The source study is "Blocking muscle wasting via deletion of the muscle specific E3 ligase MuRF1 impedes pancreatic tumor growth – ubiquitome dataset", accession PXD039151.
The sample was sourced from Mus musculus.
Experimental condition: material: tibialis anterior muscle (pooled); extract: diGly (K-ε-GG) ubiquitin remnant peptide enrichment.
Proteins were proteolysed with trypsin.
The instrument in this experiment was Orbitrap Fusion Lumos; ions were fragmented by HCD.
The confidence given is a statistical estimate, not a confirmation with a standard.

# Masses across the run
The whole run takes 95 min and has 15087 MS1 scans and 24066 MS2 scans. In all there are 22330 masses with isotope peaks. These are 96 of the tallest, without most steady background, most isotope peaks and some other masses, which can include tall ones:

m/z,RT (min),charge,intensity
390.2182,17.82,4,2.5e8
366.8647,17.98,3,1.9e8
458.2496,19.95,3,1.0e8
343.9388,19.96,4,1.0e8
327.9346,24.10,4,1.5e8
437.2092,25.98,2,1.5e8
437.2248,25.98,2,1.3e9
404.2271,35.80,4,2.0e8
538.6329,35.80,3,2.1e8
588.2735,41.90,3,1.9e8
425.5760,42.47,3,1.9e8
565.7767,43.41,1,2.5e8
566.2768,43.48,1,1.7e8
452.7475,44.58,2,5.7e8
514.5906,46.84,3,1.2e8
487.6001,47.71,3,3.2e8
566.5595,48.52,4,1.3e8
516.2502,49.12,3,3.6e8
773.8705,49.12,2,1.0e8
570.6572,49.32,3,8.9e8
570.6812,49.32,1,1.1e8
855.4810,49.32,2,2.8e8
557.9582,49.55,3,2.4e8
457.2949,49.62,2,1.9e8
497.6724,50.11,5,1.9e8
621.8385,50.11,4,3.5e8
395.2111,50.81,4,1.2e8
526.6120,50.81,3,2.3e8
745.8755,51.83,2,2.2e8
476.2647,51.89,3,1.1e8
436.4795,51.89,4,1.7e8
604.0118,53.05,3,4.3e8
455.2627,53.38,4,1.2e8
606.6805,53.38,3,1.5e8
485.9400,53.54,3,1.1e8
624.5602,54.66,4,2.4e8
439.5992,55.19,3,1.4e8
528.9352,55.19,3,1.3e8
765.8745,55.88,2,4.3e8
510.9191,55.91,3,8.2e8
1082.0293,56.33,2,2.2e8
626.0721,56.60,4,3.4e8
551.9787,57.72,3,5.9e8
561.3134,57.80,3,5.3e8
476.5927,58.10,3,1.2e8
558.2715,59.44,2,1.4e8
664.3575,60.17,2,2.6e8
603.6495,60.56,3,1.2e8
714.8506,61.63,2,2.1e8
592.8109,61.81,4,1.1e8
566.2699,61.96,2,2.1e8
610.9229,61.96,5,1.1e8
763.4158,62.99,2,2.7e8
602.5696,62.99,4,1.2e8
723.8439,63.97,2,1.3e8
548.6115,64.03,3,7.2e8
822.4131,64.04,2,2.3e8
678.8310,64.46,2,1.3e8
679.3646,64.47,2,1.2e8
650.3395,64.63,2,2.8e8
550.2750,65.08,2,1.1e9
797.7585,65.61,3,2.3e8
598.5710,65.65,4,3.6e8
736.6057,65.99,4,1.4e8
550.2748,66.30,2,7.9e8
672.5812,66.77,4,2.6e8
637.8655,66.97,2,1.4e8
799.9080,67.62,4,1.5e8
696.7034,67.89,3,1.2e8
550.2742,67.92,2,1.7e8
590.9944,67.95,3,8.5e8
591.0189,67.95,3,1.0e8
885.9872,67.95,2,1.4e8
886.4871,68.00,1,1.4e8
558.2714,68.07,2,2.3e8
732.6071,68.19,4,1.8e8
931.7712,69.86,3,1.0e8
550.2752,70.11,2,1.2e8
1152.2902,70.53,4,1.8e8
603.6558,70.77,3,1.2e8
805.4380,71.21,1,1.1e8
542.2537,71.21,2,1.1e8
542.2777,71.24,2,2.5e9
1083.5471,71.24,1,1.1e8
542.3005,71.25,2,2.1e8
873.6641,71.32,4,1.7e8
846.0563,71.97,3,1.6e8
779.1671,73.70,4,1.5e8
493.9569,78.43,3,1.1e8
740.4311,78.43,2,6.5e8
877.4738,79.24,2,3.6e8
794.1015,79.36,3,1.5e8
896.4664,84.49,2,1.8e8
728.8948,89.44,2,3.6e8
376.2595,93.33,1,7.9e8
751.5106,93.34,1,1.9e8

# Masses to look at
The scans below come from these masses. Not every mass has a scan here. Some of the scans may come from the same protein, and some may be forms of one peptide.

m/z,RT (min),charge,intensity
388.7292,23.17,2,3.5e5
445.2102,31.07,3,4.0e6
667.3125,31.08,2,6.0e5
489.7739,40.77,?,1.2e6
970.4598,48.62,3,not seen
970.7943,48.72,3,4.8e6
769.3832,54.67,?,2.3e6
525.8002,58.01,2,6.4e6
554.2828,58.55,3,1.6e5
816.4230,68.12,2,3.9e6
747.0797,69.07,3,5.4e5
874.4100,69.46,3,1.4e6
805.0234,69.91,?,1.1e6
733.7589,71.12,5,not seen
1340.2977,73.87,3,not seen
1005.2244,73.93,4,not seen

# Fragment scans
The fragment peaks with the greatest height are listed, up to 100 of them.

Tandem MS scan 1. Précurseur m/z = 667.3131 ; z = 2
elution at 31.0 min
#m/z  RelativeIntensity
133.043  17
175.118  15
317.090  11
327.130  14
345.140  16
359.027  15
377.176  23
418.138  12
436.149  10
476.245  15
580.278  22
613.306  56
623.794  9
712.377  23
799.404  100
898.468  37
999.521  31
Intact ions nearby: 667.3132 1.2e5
Putative peptide: SSC[+57.0215]TVSVHVSDR
Est. probability: 99%
Lower-ranked matches: -
Marked peaks: y1 (175.12), y3 (377.18), y4 (476.25), y5 (613.31), y6 (712.38), y7 (799.40), y8 (898.47), y9 (999.52), y10 2+ (580.28), y11 2+ (623.79), b4 (436.15), b3-H2O (317.09), b4-H2O (418.14), Imm-C(cam) (133.04)

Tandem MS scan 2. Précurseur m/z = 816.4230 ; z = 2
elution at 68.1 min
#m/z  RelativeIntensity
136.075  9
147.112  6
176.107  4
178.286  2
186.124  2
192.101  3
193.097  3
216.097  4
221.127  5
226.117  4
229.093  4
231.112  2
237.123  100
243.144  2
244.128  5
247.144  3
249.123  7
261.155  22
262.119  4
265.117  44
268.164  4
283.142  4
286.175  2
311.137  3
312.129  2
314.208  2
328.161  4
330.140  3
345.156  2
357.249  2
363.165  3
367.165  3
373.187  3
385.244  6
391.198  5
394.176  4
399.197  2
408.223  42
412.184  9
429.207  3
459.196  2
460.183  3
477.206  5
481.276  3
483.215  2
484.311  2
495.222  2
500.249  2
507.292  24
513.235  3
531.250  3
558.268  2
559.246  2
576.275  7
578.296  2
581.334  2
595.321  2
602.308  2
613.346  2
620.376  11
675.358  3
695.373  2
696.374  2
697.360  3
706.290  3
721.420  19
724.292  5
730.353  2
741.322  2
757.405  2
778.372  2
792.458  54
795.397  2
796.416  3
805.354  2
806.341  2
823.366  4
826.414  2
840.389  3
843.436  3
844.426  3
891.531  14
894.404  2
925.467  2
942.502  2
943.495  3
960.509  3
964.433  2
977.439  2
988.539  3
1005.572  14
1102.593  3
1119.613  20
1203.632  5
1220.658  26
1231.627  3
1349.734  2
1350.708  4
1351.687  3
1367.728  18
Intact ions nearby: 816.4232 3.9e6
Putative peptide: TYFTNNVATLVFNK
Est. probability: 99%
Lower-ranked matches: -
Marked peaks: y1 (147.11), y2 (261.16), y3 (408.22), y4 (507.29), y5 (620.38), y6 (721.42), y7 (792.46), y8 (891.53), y9 (1005.57), y10 (1119.61), y11 (1220.66), y12 (1367.73), b2 (265.12), b3 (412.18), b4 (513.24), b6 (741.32), b7 (840.39), y2-H2O (243.14), y2-NH3 (244.13), y3-NH3 (391.20), y9-NH3 (988.54), y10-NH3 (1102.59), y11-NH3 (1203.63), y12-NH3 (1350.71), y12-H2O 2+ (675.36), b3-H2O (394.18), b4-H2O (495.22), b6-NH3 (724.29), b7-NH3 (823.37), b8-NH3 (894.40), a2 (237.12), int(TN) (216.10), int(FT-CO) (221.13), int(NN) (229.09), int(FT-H2O) (231.11), int(VF) (247.14), int(FT) (249.12), int(FN) (262.12), int(ATL-H2O) (268.16), int(YF-CO) (283.14), int(ATL) (286.18), int(YF) (311.14), int(TNN-H2O) (312.13), int(TLV) (314.21), int(NNV) (328.16), int(TNN) (330.14), int(FTN-H2O) (345.16), int(FTN) (363.17), int(VATL) (385.24), int(NNVA) (399.20), int(TNNV) (429.21), int(FTNN) (477.21), Imm-Y (136.08)

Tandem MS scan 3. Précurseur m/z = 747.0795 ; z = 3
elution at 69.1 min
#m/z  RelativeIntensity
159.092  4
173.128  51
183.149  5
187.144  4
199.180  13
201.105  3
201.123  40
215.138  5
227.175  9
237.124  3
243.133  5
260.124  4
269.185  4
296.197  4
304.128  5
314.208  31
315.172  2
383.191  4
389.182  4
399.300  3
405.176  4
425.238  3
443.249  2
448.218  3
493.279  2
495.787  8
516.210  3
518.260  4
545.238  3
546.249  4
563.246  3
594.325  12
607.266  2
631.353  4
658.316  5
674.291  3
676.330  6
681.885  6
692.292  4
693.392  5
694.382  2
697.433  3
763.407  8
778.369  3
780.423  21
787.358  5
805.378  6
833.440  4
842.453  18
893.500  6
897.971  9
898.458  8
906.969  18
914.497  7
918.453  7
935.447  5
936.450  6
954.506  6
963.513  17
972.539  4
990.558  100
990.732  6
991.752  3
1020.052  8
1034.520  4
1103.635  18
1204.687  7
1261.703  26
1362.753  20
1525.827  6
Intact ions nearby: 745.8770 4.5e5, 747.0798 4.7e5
Putative peptide: SIILEGTYTGTLPISVTW[+31.9898]KK
Est. probability: 90%
Lower-ranked matches: -
Marked peaks: y3 (493.28), y4 (594.33), y5 (693.39), y6 (780.42), y7 (893.50), y8 (990.56), y8 2+ (495.79), y9 (1103.64), y10 (1204.69), y11 (1261.70), y11 2+ (631.35), y12 (1362.75), y12 2+ (681.89), y13 (1525.83), y13 2+ (763.41), y15 2+ (842.45), y16 2+ (906.97), y17 2+ (963.51), y18 2+ (1020.05), b2 (201.12), b3 (314.21), y8-H2O (972.54), y15-H2O 2+ (833.44), y16-H2O 2+ (897.97), y16-NH3 2+ (898.46), y17-H2O 2+ (954.51), b3-H2O (296.20), a2 (173.13), int(TL-CO) (187.14), int(II-CO) (199.18), int(TL) (215.14), int(II) (227.18), int(LE) (243.13), int(TGT) (260.12), int(TW[+31.9898]K) (448.22), Imm-W (159.09)

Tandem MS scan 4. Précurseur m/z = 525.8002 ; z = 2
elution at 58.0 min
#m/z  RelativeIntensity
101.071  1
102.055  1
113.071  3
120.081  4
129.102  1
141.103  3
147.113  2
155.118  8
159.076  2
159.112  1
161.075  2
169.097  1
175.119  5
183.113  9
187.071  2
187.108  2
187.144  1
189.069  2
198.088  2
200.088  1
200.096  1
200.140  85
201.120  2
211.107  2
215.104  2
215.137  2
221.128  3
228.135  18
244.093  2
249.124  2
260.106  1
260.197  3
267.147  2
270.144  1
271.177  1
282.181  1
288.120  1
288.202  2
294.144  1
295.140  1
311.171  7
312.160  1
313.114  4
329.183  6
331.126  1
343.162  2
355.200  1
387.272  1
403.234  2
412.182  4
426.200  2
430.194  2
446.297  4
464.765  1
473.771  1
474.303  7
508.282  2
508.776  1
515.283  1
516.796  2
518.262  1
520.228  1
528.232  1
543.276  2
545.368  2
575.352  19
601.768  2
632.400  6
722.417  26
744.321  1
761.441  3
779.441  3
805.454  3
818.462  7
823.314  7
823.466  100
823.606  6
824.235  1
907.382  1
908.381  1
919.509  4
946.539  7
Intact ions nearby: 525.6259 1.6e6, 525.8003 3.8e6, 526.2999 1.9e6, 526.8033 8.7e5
Putative peptide: NITFTSVIR
Est. probability: 99%
Lower-ranked matches: -
Marked peaks: y1 (175.12), y2 (288.20), y3 (387.27), y4 (474.30), y5 (575.35), y6 (722.42), y7 (823.47), b2 (228.14), b3 (329.18), y2-NH3 (271.18), y7-H2O (805.45), y7-H2O 2+ (403.23), b2-NH3 (211.11), b3-H2O (311.17), b3-NH3 (312.16), a2 (200.14), prec-H2O 2+ (516.80), int(SV-CO) (159.11), int(SV-H2O) (169.10), int(SV) (187.11), int(IT-CO) (187.14), int(IT) (215.14), int(TF-CO) (221.13), int(TF) (249.12), Imm-F (120.08)

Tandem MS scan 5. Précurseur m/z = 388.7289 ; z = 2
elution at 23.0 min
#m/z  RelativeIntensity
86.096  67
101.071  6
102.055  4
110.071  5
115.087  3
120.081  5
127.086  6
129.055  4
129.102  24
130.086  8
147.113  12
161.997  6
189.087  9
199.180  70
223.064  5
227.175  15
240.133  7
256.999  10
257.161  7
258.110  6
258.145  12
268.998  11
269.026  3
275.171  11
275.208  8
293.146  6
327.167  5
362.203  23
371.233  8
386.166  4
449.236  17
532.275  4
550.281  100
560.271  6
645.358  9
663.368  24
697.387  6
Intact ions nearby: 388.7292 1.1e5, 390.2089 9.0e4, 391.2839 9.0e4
Putative peptide: LLTSSQK
Est. probability: 99%
Lower-ranked matches: -
Marked peaks: y1 (147.11), y2 (275.17), y3 (362.20), y4 (449.24), y5 (550.28), y6 (663.37), b2 (227.18), y1-H2O (129.10), y1-NH3 (130.09), y2-H2O (257.16), y2-NH3 (258.15), y5-H2O (532.28), y6-H2O (645.36), a2 (199.18), int(TS) (189.09), Imm-L/I (86.10), Imm-Q (101.07)

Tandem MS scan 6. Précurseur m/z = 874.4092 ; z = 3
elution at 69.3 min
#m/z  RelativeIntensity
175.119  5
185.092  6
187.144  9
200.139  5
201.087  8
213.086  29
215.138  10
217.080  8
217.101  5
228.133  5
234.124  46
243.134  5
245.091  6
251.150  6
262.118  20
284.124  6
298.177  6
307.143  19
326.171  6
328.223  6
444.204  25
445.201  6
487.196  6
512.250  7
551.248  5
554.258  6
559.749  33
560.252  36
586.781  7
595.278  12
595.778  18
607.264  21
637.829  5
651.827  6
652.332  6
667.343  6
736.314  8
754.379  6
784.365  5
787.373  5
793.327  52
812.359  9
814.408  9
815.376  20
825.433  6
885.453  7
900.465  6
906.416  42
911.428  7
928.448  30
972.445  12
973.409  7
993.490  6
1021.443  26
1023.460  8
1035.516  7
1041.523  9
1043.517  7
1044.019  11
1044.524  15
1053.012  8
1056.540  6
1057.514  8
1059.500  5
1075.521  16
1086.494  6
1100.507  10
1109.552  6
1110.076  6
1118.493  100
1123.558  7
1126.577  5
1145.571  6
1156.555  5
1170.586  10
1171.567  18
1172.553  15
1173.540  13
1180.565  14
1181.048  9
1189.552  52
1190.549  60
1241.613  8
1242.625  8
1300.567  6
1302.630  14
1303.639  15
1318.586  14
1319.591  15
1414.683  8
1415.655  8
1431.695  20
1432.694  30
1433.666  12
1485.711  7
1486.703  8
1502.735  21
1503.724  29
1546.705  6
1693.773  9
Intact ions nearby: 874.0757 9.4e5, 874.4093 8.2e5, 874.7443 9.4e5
Putative peptide: NFDTSLHIFN[+0.9840]LEAPDIGEYHC[+57.0215]K
Est. probability: 85%
Lower-ranked matches: -
Marked peaks: y2 (307.14), y3 (444.20), y4 (607.26), y5 (736.31), y6 (793.33), y7 (906.42), y8 (1021.44), y9 (1118.49), y9 2+ (559.75), y10 (1189.55), y10 2+ (595.28), y11 (1318.59), y13 (1546.71), y14 (1693.77), y16 2+ (972.45), y20 2+ (1180.57), b2 (262.12), b7 (815.38), b8 (928.45), b9 (1075.52), b10 (1190.55), b10 2+ (595.78), b11 (1303.64), b11 2+ (652.33), b12 (1432.69), b13 (1503.72), y7-NH3 2+ (445.20), y9-NH3 2+ (551.25), y11-H2O (1300.57), b2-NH3 (245.09), b8-NH3 (911.43), b9-H2O (1057.51), b10-H2O (1172.55), b10-NH3 (1173.54), b10-H2O 2+ (586.78), b12-H2O (1414.68), b12-NH3 (1415.66), b13-H2O (1485.71), b13-NH3 (1486.70), a2 (234.12), a7 (787.37), a8 (900.47), int(PD-CO) (185.09), int(EA) (201.09), int(PD) (213.09), int(LE-CO) (215.14), int(DT) (217.08), int(LE) (243.13), int(LH) (251.15), int(APD) (284.12), int(PDI) (326.17), int(GEYH) (487.20), y9 2+ isotope (560.25), y11 isotope (1319.59)

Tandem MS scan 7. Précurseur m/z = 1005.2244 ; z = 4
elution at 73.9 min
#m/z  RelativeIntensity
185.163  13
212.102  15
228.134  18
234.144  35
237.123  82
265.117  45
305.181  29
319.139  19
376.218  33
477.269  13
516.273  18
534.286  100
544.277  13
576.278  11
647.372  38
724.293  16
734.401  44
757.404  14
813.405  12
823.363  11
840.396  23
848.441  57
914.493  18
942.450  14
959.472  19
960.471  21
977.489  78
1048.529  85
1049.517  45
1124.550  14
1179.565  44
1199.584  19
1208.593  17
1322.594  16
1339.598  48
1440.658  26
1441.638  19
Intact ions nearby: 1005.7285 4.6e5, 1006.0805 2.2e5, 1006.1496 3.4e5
Putative peptide: TYFTNNVATLVFNKVSINDSGEYTC[+57.0215]MAENSIGTAASK
Est. probability: 90%
Lower-ranked matches: -
Marked peaks: y2 (234.14), y3 (305.18), y4 (376.22), y5 (477.27), y6 (534.29), y7 (647.37), y8 (734.40), y9 (848.44), y10 (977.49), y11 (1048.53), y12 (1179.57), y13 (1339.60), y14 (1440.66), b2 (265.12), b7 (840.40), y6-H2O (516.27), y10-H2O (959.47), y10-NH3 (960.47), b6-NH3 (724.29), b7-NH3 (823.36), b22-NH3 2+ (1199.58), a2 (237.12), int(IN) (228.13)

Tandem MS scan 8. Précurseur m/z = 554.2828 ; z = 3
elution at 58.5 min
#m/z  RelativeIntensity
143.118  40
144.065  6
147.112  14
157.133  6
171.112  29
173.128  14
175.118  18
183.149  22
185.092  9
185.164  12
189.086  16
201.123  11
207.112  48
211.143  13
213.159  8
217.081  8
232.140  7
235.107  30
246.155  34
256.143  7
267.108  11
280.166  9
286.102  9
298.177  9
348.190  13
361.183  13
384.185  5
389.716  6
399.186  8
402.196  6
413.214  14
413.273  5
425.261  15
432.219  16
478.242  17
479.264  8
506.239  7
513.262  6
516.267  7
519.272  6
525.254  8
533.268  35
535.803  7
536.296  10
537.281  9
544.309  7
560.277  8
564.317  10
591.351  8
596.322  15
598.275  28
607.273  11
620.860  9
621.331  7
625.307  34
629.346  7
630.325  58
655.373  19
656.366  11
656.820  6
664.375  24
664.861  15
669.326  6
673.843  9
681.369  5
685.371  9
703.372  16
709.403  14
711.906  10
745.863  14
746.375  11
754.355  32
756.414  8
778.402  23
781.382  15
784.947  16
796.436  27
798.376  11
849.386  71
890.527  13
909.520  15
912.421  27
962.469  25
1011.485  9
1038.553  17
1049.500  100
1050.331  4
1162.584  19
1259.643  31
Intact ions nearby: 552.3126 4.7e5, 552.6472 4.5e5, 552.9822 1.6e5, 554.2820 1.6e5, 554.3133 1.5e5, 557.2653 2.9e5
Putative peptide: VAGSSPISIAW[+31.9898]FHEK
Est. probability: 90%
Lower-ranked matches: -
Marked peaks: y1 (147.11), y3 (413.21), y3 2+ (207.11), y4 (560.28), y6 (849.39), y7 (962.47), y8 (1049.50), y8 2+ (525.25), y9 (1162.58), y10 (1259.64), y10 2+ (630.33), y11 2+ (673.84), y13 2+ (745.86), y14 2+ (781.38), b2 (171.11), b5 (402.20), b5-H2O (384.19), a2 (143.12), int(SPI-H2O) (280.17), int(SPI) (298.18)

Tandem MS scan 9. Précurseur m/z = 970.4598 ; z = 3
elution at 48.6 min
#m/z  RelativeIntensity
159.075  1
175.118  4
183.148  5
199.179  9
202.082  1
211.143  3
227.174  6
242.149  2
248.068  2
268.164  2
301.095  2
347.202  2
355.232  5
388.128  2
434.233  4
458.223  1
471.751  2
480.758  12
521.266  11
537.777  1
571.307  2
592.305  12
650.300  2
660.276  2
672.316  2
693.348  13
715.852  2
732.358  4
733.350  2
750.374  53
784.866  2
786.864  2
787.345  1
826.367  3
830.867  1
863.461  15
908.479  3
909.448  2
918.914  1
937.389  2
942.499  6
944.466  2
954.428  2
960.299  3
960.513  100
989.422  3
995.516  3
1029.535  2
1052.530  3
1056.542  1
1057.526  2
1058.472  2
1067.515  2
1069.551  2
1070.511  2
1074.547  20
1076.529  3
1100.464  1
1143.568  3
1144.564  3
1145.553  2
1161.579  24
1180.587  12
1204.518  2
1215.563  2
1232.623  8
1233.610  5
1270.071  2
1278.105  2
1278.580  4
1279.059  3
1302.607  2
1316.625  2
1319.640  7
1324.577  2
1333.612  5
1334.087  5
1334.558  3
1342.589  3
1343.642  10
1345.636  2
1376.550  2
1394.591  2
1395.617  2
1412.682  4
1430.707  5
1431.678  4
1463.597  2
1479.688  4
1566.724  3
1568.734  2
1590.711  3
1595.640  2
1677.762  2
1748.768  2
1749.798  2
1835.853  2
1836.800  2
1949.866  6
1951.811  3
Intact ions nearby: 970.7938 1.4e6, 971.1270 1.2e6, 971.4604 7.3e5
Putative peptide: ILQTDLSHSGQYSC[+57.0215]SASNPLGTASSTAR
Est. probability: 99%
Lower-ranked matches: -
Marked peaks: y1 (175.12), y3 (347.20), y4 (434.23), y5 (521.27), y6 (592.31), y7 (693.35), y8 (750.37), y9 (863.46), y10 (960.51), y10 2+ (480.76), y11 (1074.55), y11 2+ (537.78), y12 (1161.58), y13 (1232.62), y14 (1319.64), y15 (1479.69), y16 (1566.72), b2 (227.17), b3 (355.23), b5 (571.31), b8 (908.48), b9 (995.52), b10 (1052.53), b11 (1180.59), b12 (1343.64), b13 (1430.71), b13 2+ (715.85), b14 (1590.71), b15 (1677.76), b16 (1748.77), b17 (1835.85), b18 (1949.87), y8-H2O (732.36), y8-NH3 (733.35), y10-H2O (942.50), y10-H2O 2+ (471.75), y11-H2O (1056.54), y11-NH3 (1057.53), y12-H2O (1143.57), y12-NH3 (1144.56), y14-NH3 (1302.61), y26-NH3 2+ (1333.61), b13-H2O (1412.68), b14-H2O 2+ (786.86), b14-NH3 2+ (787.35), b15-NH3 2+ (830.87), a2 (199.18), int(SA) (159.08), int(PL-CO) (183.15), int(SN) (202.08), int(PL) (211.14), int(LQ) (242.15), int(SC[+57.0215]) (248.07), int(PLG) (268.16), int(LQTD) (458.22)

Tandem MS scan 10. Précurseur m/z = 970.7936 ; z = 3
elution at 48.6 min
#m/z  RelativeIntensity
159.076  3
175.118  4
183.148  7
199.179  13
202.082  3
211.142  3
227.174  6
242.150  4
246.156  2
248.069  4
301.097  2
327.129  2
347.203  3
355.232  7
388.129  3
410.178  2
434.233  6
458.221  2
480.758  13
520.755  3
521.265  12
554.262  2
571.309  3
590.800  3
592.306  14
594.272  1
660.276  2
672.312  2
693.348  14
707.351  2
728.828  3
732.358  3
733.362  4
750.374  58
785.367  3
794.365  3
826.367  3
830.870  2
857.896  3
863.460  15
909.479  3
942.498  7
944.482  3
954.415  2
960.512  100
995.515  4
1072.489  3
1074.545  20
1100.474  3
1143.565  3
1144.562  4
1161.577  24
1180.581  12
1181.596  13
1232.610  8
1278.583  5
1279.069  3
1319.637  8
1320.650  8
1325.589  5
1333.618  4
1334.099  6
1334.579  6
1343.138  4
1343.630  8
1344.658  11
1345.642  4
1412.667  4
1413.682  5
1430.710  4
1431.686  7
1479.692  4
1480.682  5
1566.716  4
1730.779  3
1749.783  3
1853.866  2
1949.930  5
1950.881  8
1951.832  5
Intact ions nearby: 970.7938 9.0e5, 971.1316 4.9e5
Putative peptide: ILQTDLSHSGQYSC[+57.0215]SASNPLGTASSTAR picked at isotope +1
Est. probability: 85%
Lower-ranked matches: -
Marked peaks: y1 (175.12), y2 (246.16), y3 (347.20), y4 (434.23), y5 (521.27), y6 (592.31), y7 (693.35), y8 (750.37), y9 (863.46), y10 (960.51), y10 2+ (480.76), y11 (1074.55), y12 (1161.58), y13 (1232.61), y14 (1319.64), y15 (1479.69), y16 (1566.72), b2 (227.17), b3 (355.23), b5 (571.31), b9 (995.52), b11 (1180.58), b11 2+ (590.80), b13 (1430.71), y8-H2O (732.36), y8-NH3 (733.36), y10-H2O (942.50), y12-H2O (1143.57), y12-NH3 (1144.56), b13-H2O (1412.67), b13-NH3 (1413.68), b15-NH3 2+ (830.87), b16-H2O (1730.78), a2 (199.18), int(SA) (159.08), int(PL-CO) (183.15), int(SN) (202.08), int(PL) (211.14), int(LQ) (242.15), int(SC[+57.0215]) (248.07), int(HSGQ) (410.18), int(LQTD) (458.22), y14 isotope (1320.65)

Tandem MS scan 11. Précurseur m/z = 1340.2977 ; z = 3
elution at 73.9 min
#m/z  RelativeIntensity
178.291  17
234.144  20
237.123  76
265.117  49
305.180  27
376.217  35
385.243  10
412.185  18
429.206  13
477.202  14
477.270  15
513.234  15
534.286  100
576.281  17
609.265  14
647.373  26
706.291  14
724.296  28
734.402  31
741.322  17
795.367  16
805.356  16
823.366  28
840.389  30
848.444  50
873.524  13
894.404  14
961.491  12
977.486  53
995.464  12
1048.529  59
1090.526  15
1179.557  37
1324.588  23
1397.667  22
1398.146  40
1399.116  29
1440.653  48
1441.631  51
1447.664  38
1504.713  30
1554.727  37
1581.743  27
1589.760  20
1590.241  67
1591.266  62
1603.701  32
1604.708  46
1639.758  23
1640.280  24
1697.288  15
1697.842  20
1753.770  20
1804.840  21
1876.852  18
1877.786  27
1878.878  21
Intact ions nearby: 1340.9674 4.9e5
Putative peptide: TYFTNNVATLVFNKVSIN[+0.9840]DSGEYTC[+57.0215]MAENSIGTAASK
Est. probability: 45%
Lower-ranked matches: TYFTNNVATLVFN[+0.9840]KVSINDSGEYTC[+57.0215]MAENSIGTAASK - 40%
Marked peaks (first sequence): y2 (234.14), y3 (305.18), y4 (376.22), y5 (477.27), y6 (534.29), y7 (647.37), y8 (734.40), y9 (848.44), y10 (977.49), y11 (1048.53), y12 (1179.56), y14 (1440.65), y15 (1603.70), y25 2+ (1324.59), y27 2+ (1447.66), y29 2+ (1554.73), y30 2+ (1590.24), y31 2+ (1639.76), b2 (265.12), b3 (412.19), b4 (513.23), b6 (741.32), b7 (840.39), y30-NH3 2+ (1581.74), b5-H2O (609.27), b6-NH3 (724.30), b7-NH3 (823.37), b8-NH3 (894.40), a2 (237.12), int(VATL) (385.24), int(TNNV) (429.21), y15 isotope (1604.71)

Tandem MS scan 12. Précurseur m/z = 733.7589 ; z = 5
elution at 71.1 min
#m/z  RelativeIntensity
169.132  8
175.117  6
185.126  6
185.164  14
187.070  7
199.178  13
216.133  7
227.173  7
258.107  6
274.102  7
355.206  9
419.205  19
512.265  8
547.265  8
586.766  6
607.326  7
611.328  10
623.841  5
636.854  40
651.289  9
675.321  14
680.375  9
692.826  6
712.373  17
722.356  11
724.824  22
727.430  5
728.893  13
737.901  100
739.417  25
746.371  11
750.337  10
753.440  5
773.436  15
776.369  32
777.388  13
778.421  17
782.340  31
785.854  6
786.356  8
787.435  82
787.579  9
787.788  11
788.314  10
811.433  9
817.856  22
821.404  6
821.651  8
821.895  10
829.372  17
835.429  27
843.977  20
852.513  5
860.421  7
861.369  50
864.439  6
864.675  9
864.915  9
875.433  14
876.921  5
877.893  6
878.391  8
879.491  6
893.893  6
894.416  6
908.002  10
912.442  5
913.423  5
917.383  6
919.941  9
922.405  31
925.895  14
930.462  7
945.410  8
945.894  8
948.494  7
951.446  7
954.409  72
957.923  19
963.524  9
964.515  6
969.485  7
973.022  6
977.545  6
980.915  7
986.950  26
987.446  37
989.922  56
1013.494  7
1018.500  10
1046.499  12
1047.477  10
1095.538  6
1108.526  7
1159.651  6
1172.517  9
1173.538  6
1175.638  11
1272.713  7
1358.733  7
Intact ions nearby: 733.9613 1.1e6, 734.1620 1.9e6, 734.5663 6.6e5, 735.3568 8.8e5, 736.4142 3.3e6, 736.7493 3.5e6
Putative peptide: KSPFFDIKPVSIDVIAGESADFEC[+57.0215]HVTGAQPM[+15.9949]R
Est. probability: 99%
Lower-ranked matches: -
Marked peaks: y1 (175.12), y3 (419.21), y4 (547.27), y6 (675.32), y7 (776.37), y8 (875.43), y10 (1172.52), y10 2+ (586.77), y11 2+ (651.29), y12 2+ (724.82), y13 2+ (782.34), y14 2+ (817.86), y15 2+ (861.37), y16 2+ (925.90), y17 2+ (954.41), y18 2+ (989.92), b2 (216.13), b5 (607.33), b6 (722.36), b7 (835.43), b8 (963.52), b10 (1159.65), b11 2+ (623.84), b12 2+ (680.38), b13 2+ (737.90), b14 2+ (787.44), b15 2+ (843.98), b16 2+ (879.49), b17 2+ (908.00), y3-CH4SO (355.21), y6-CH4SO (611.33), y7-CH4SO (712.37), y9-CH4SO (948.49), y10-CH4SO (1108.53), y12-CH4SO 2+ (692.83), y13-CH4SO 2+ (750.34), y14-CH4SO 2+ (785.85), y15-CH4SO 2+ (829.37), y16-CH4SO 2+ (893.89), y16-NH3 2+ (917.38), y17-CH4SO 2+ (922.41), y17-H2O 2+ (945.41), y17-NH3 2+ (945.89), y18-CH4SO 2+ (957.92), y18-H2O 2+ (980.92), b13-H2O 2+ (728.89), b14-H2O 2+ (778.42), int(IA) (185.13), int(GE) (187.07), int(AGE) (258.11), int(GES) (274.10), y14-CH4SO 2+ isotope (786.36)

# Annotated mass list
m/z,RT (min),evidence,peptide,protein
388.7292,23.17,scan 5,LLTSSQK,Ttn
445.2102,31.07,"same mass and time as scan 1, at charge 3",SSC[+57.0215]TVSVHVSDR,Ttn
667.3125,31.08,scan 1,SSC[+57.0215]TVSVHVSDR,Ttn
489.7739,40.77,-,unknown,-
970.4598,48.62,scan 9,ILQTDLSHSGQYSC[+57.0215]SASNPLGTASSTAR,Ttn
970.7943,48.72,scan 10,ILQTDLSHSGQYSC[+57.0215]SASNPLGTASSTAR picked at isotope +1,Ttn
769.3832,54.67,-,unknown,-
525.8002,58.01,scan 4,NITFTSVIR,Ttn
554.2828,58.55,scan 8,VAGSSPISIAW[+31.9898]FHEK,Ttn
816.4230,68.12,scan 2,TYFTNNVATLVFNK,Ttn
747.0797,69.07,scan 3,SIILEGTYTGTLPISVTW[+31.9898]KK,Ttn
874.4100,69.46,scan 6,NFDTSLHIFN[+0.9840]LEAPDIGEYHC[+57.0215]K,Ttn
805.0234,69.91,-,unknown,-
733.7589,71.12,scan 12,KSPFFDIKPVSIDVIAGESADFEC[+57.0215]HVTGAQPM[+15.9949]R,Ttn
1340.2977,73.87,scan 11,TYFTNNVATLVFNKVSIN[+0.9840]DSGEYTC[+57.0215]MAENSIGTAASK (site uncertain),Ttn
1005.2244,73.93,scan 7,TYFTNNVATLVFNKVSINDSGEYTC[+57.0215]MAENSIGTAASK,Ttn

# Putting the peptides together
- Scans 1, 2, 3, 4, 5, 6, 7, 8, 9, 10, 11 and 12: 10 peptides of Titin (Ttn, A2ASS6). These scans cover residues 6631-6637, 6711-6725, 6797-6805, 6890-6909, 7015-7051, 7122-7149, 7157-7189, 7398-7419 and 7614-7625 of its 35213 residues.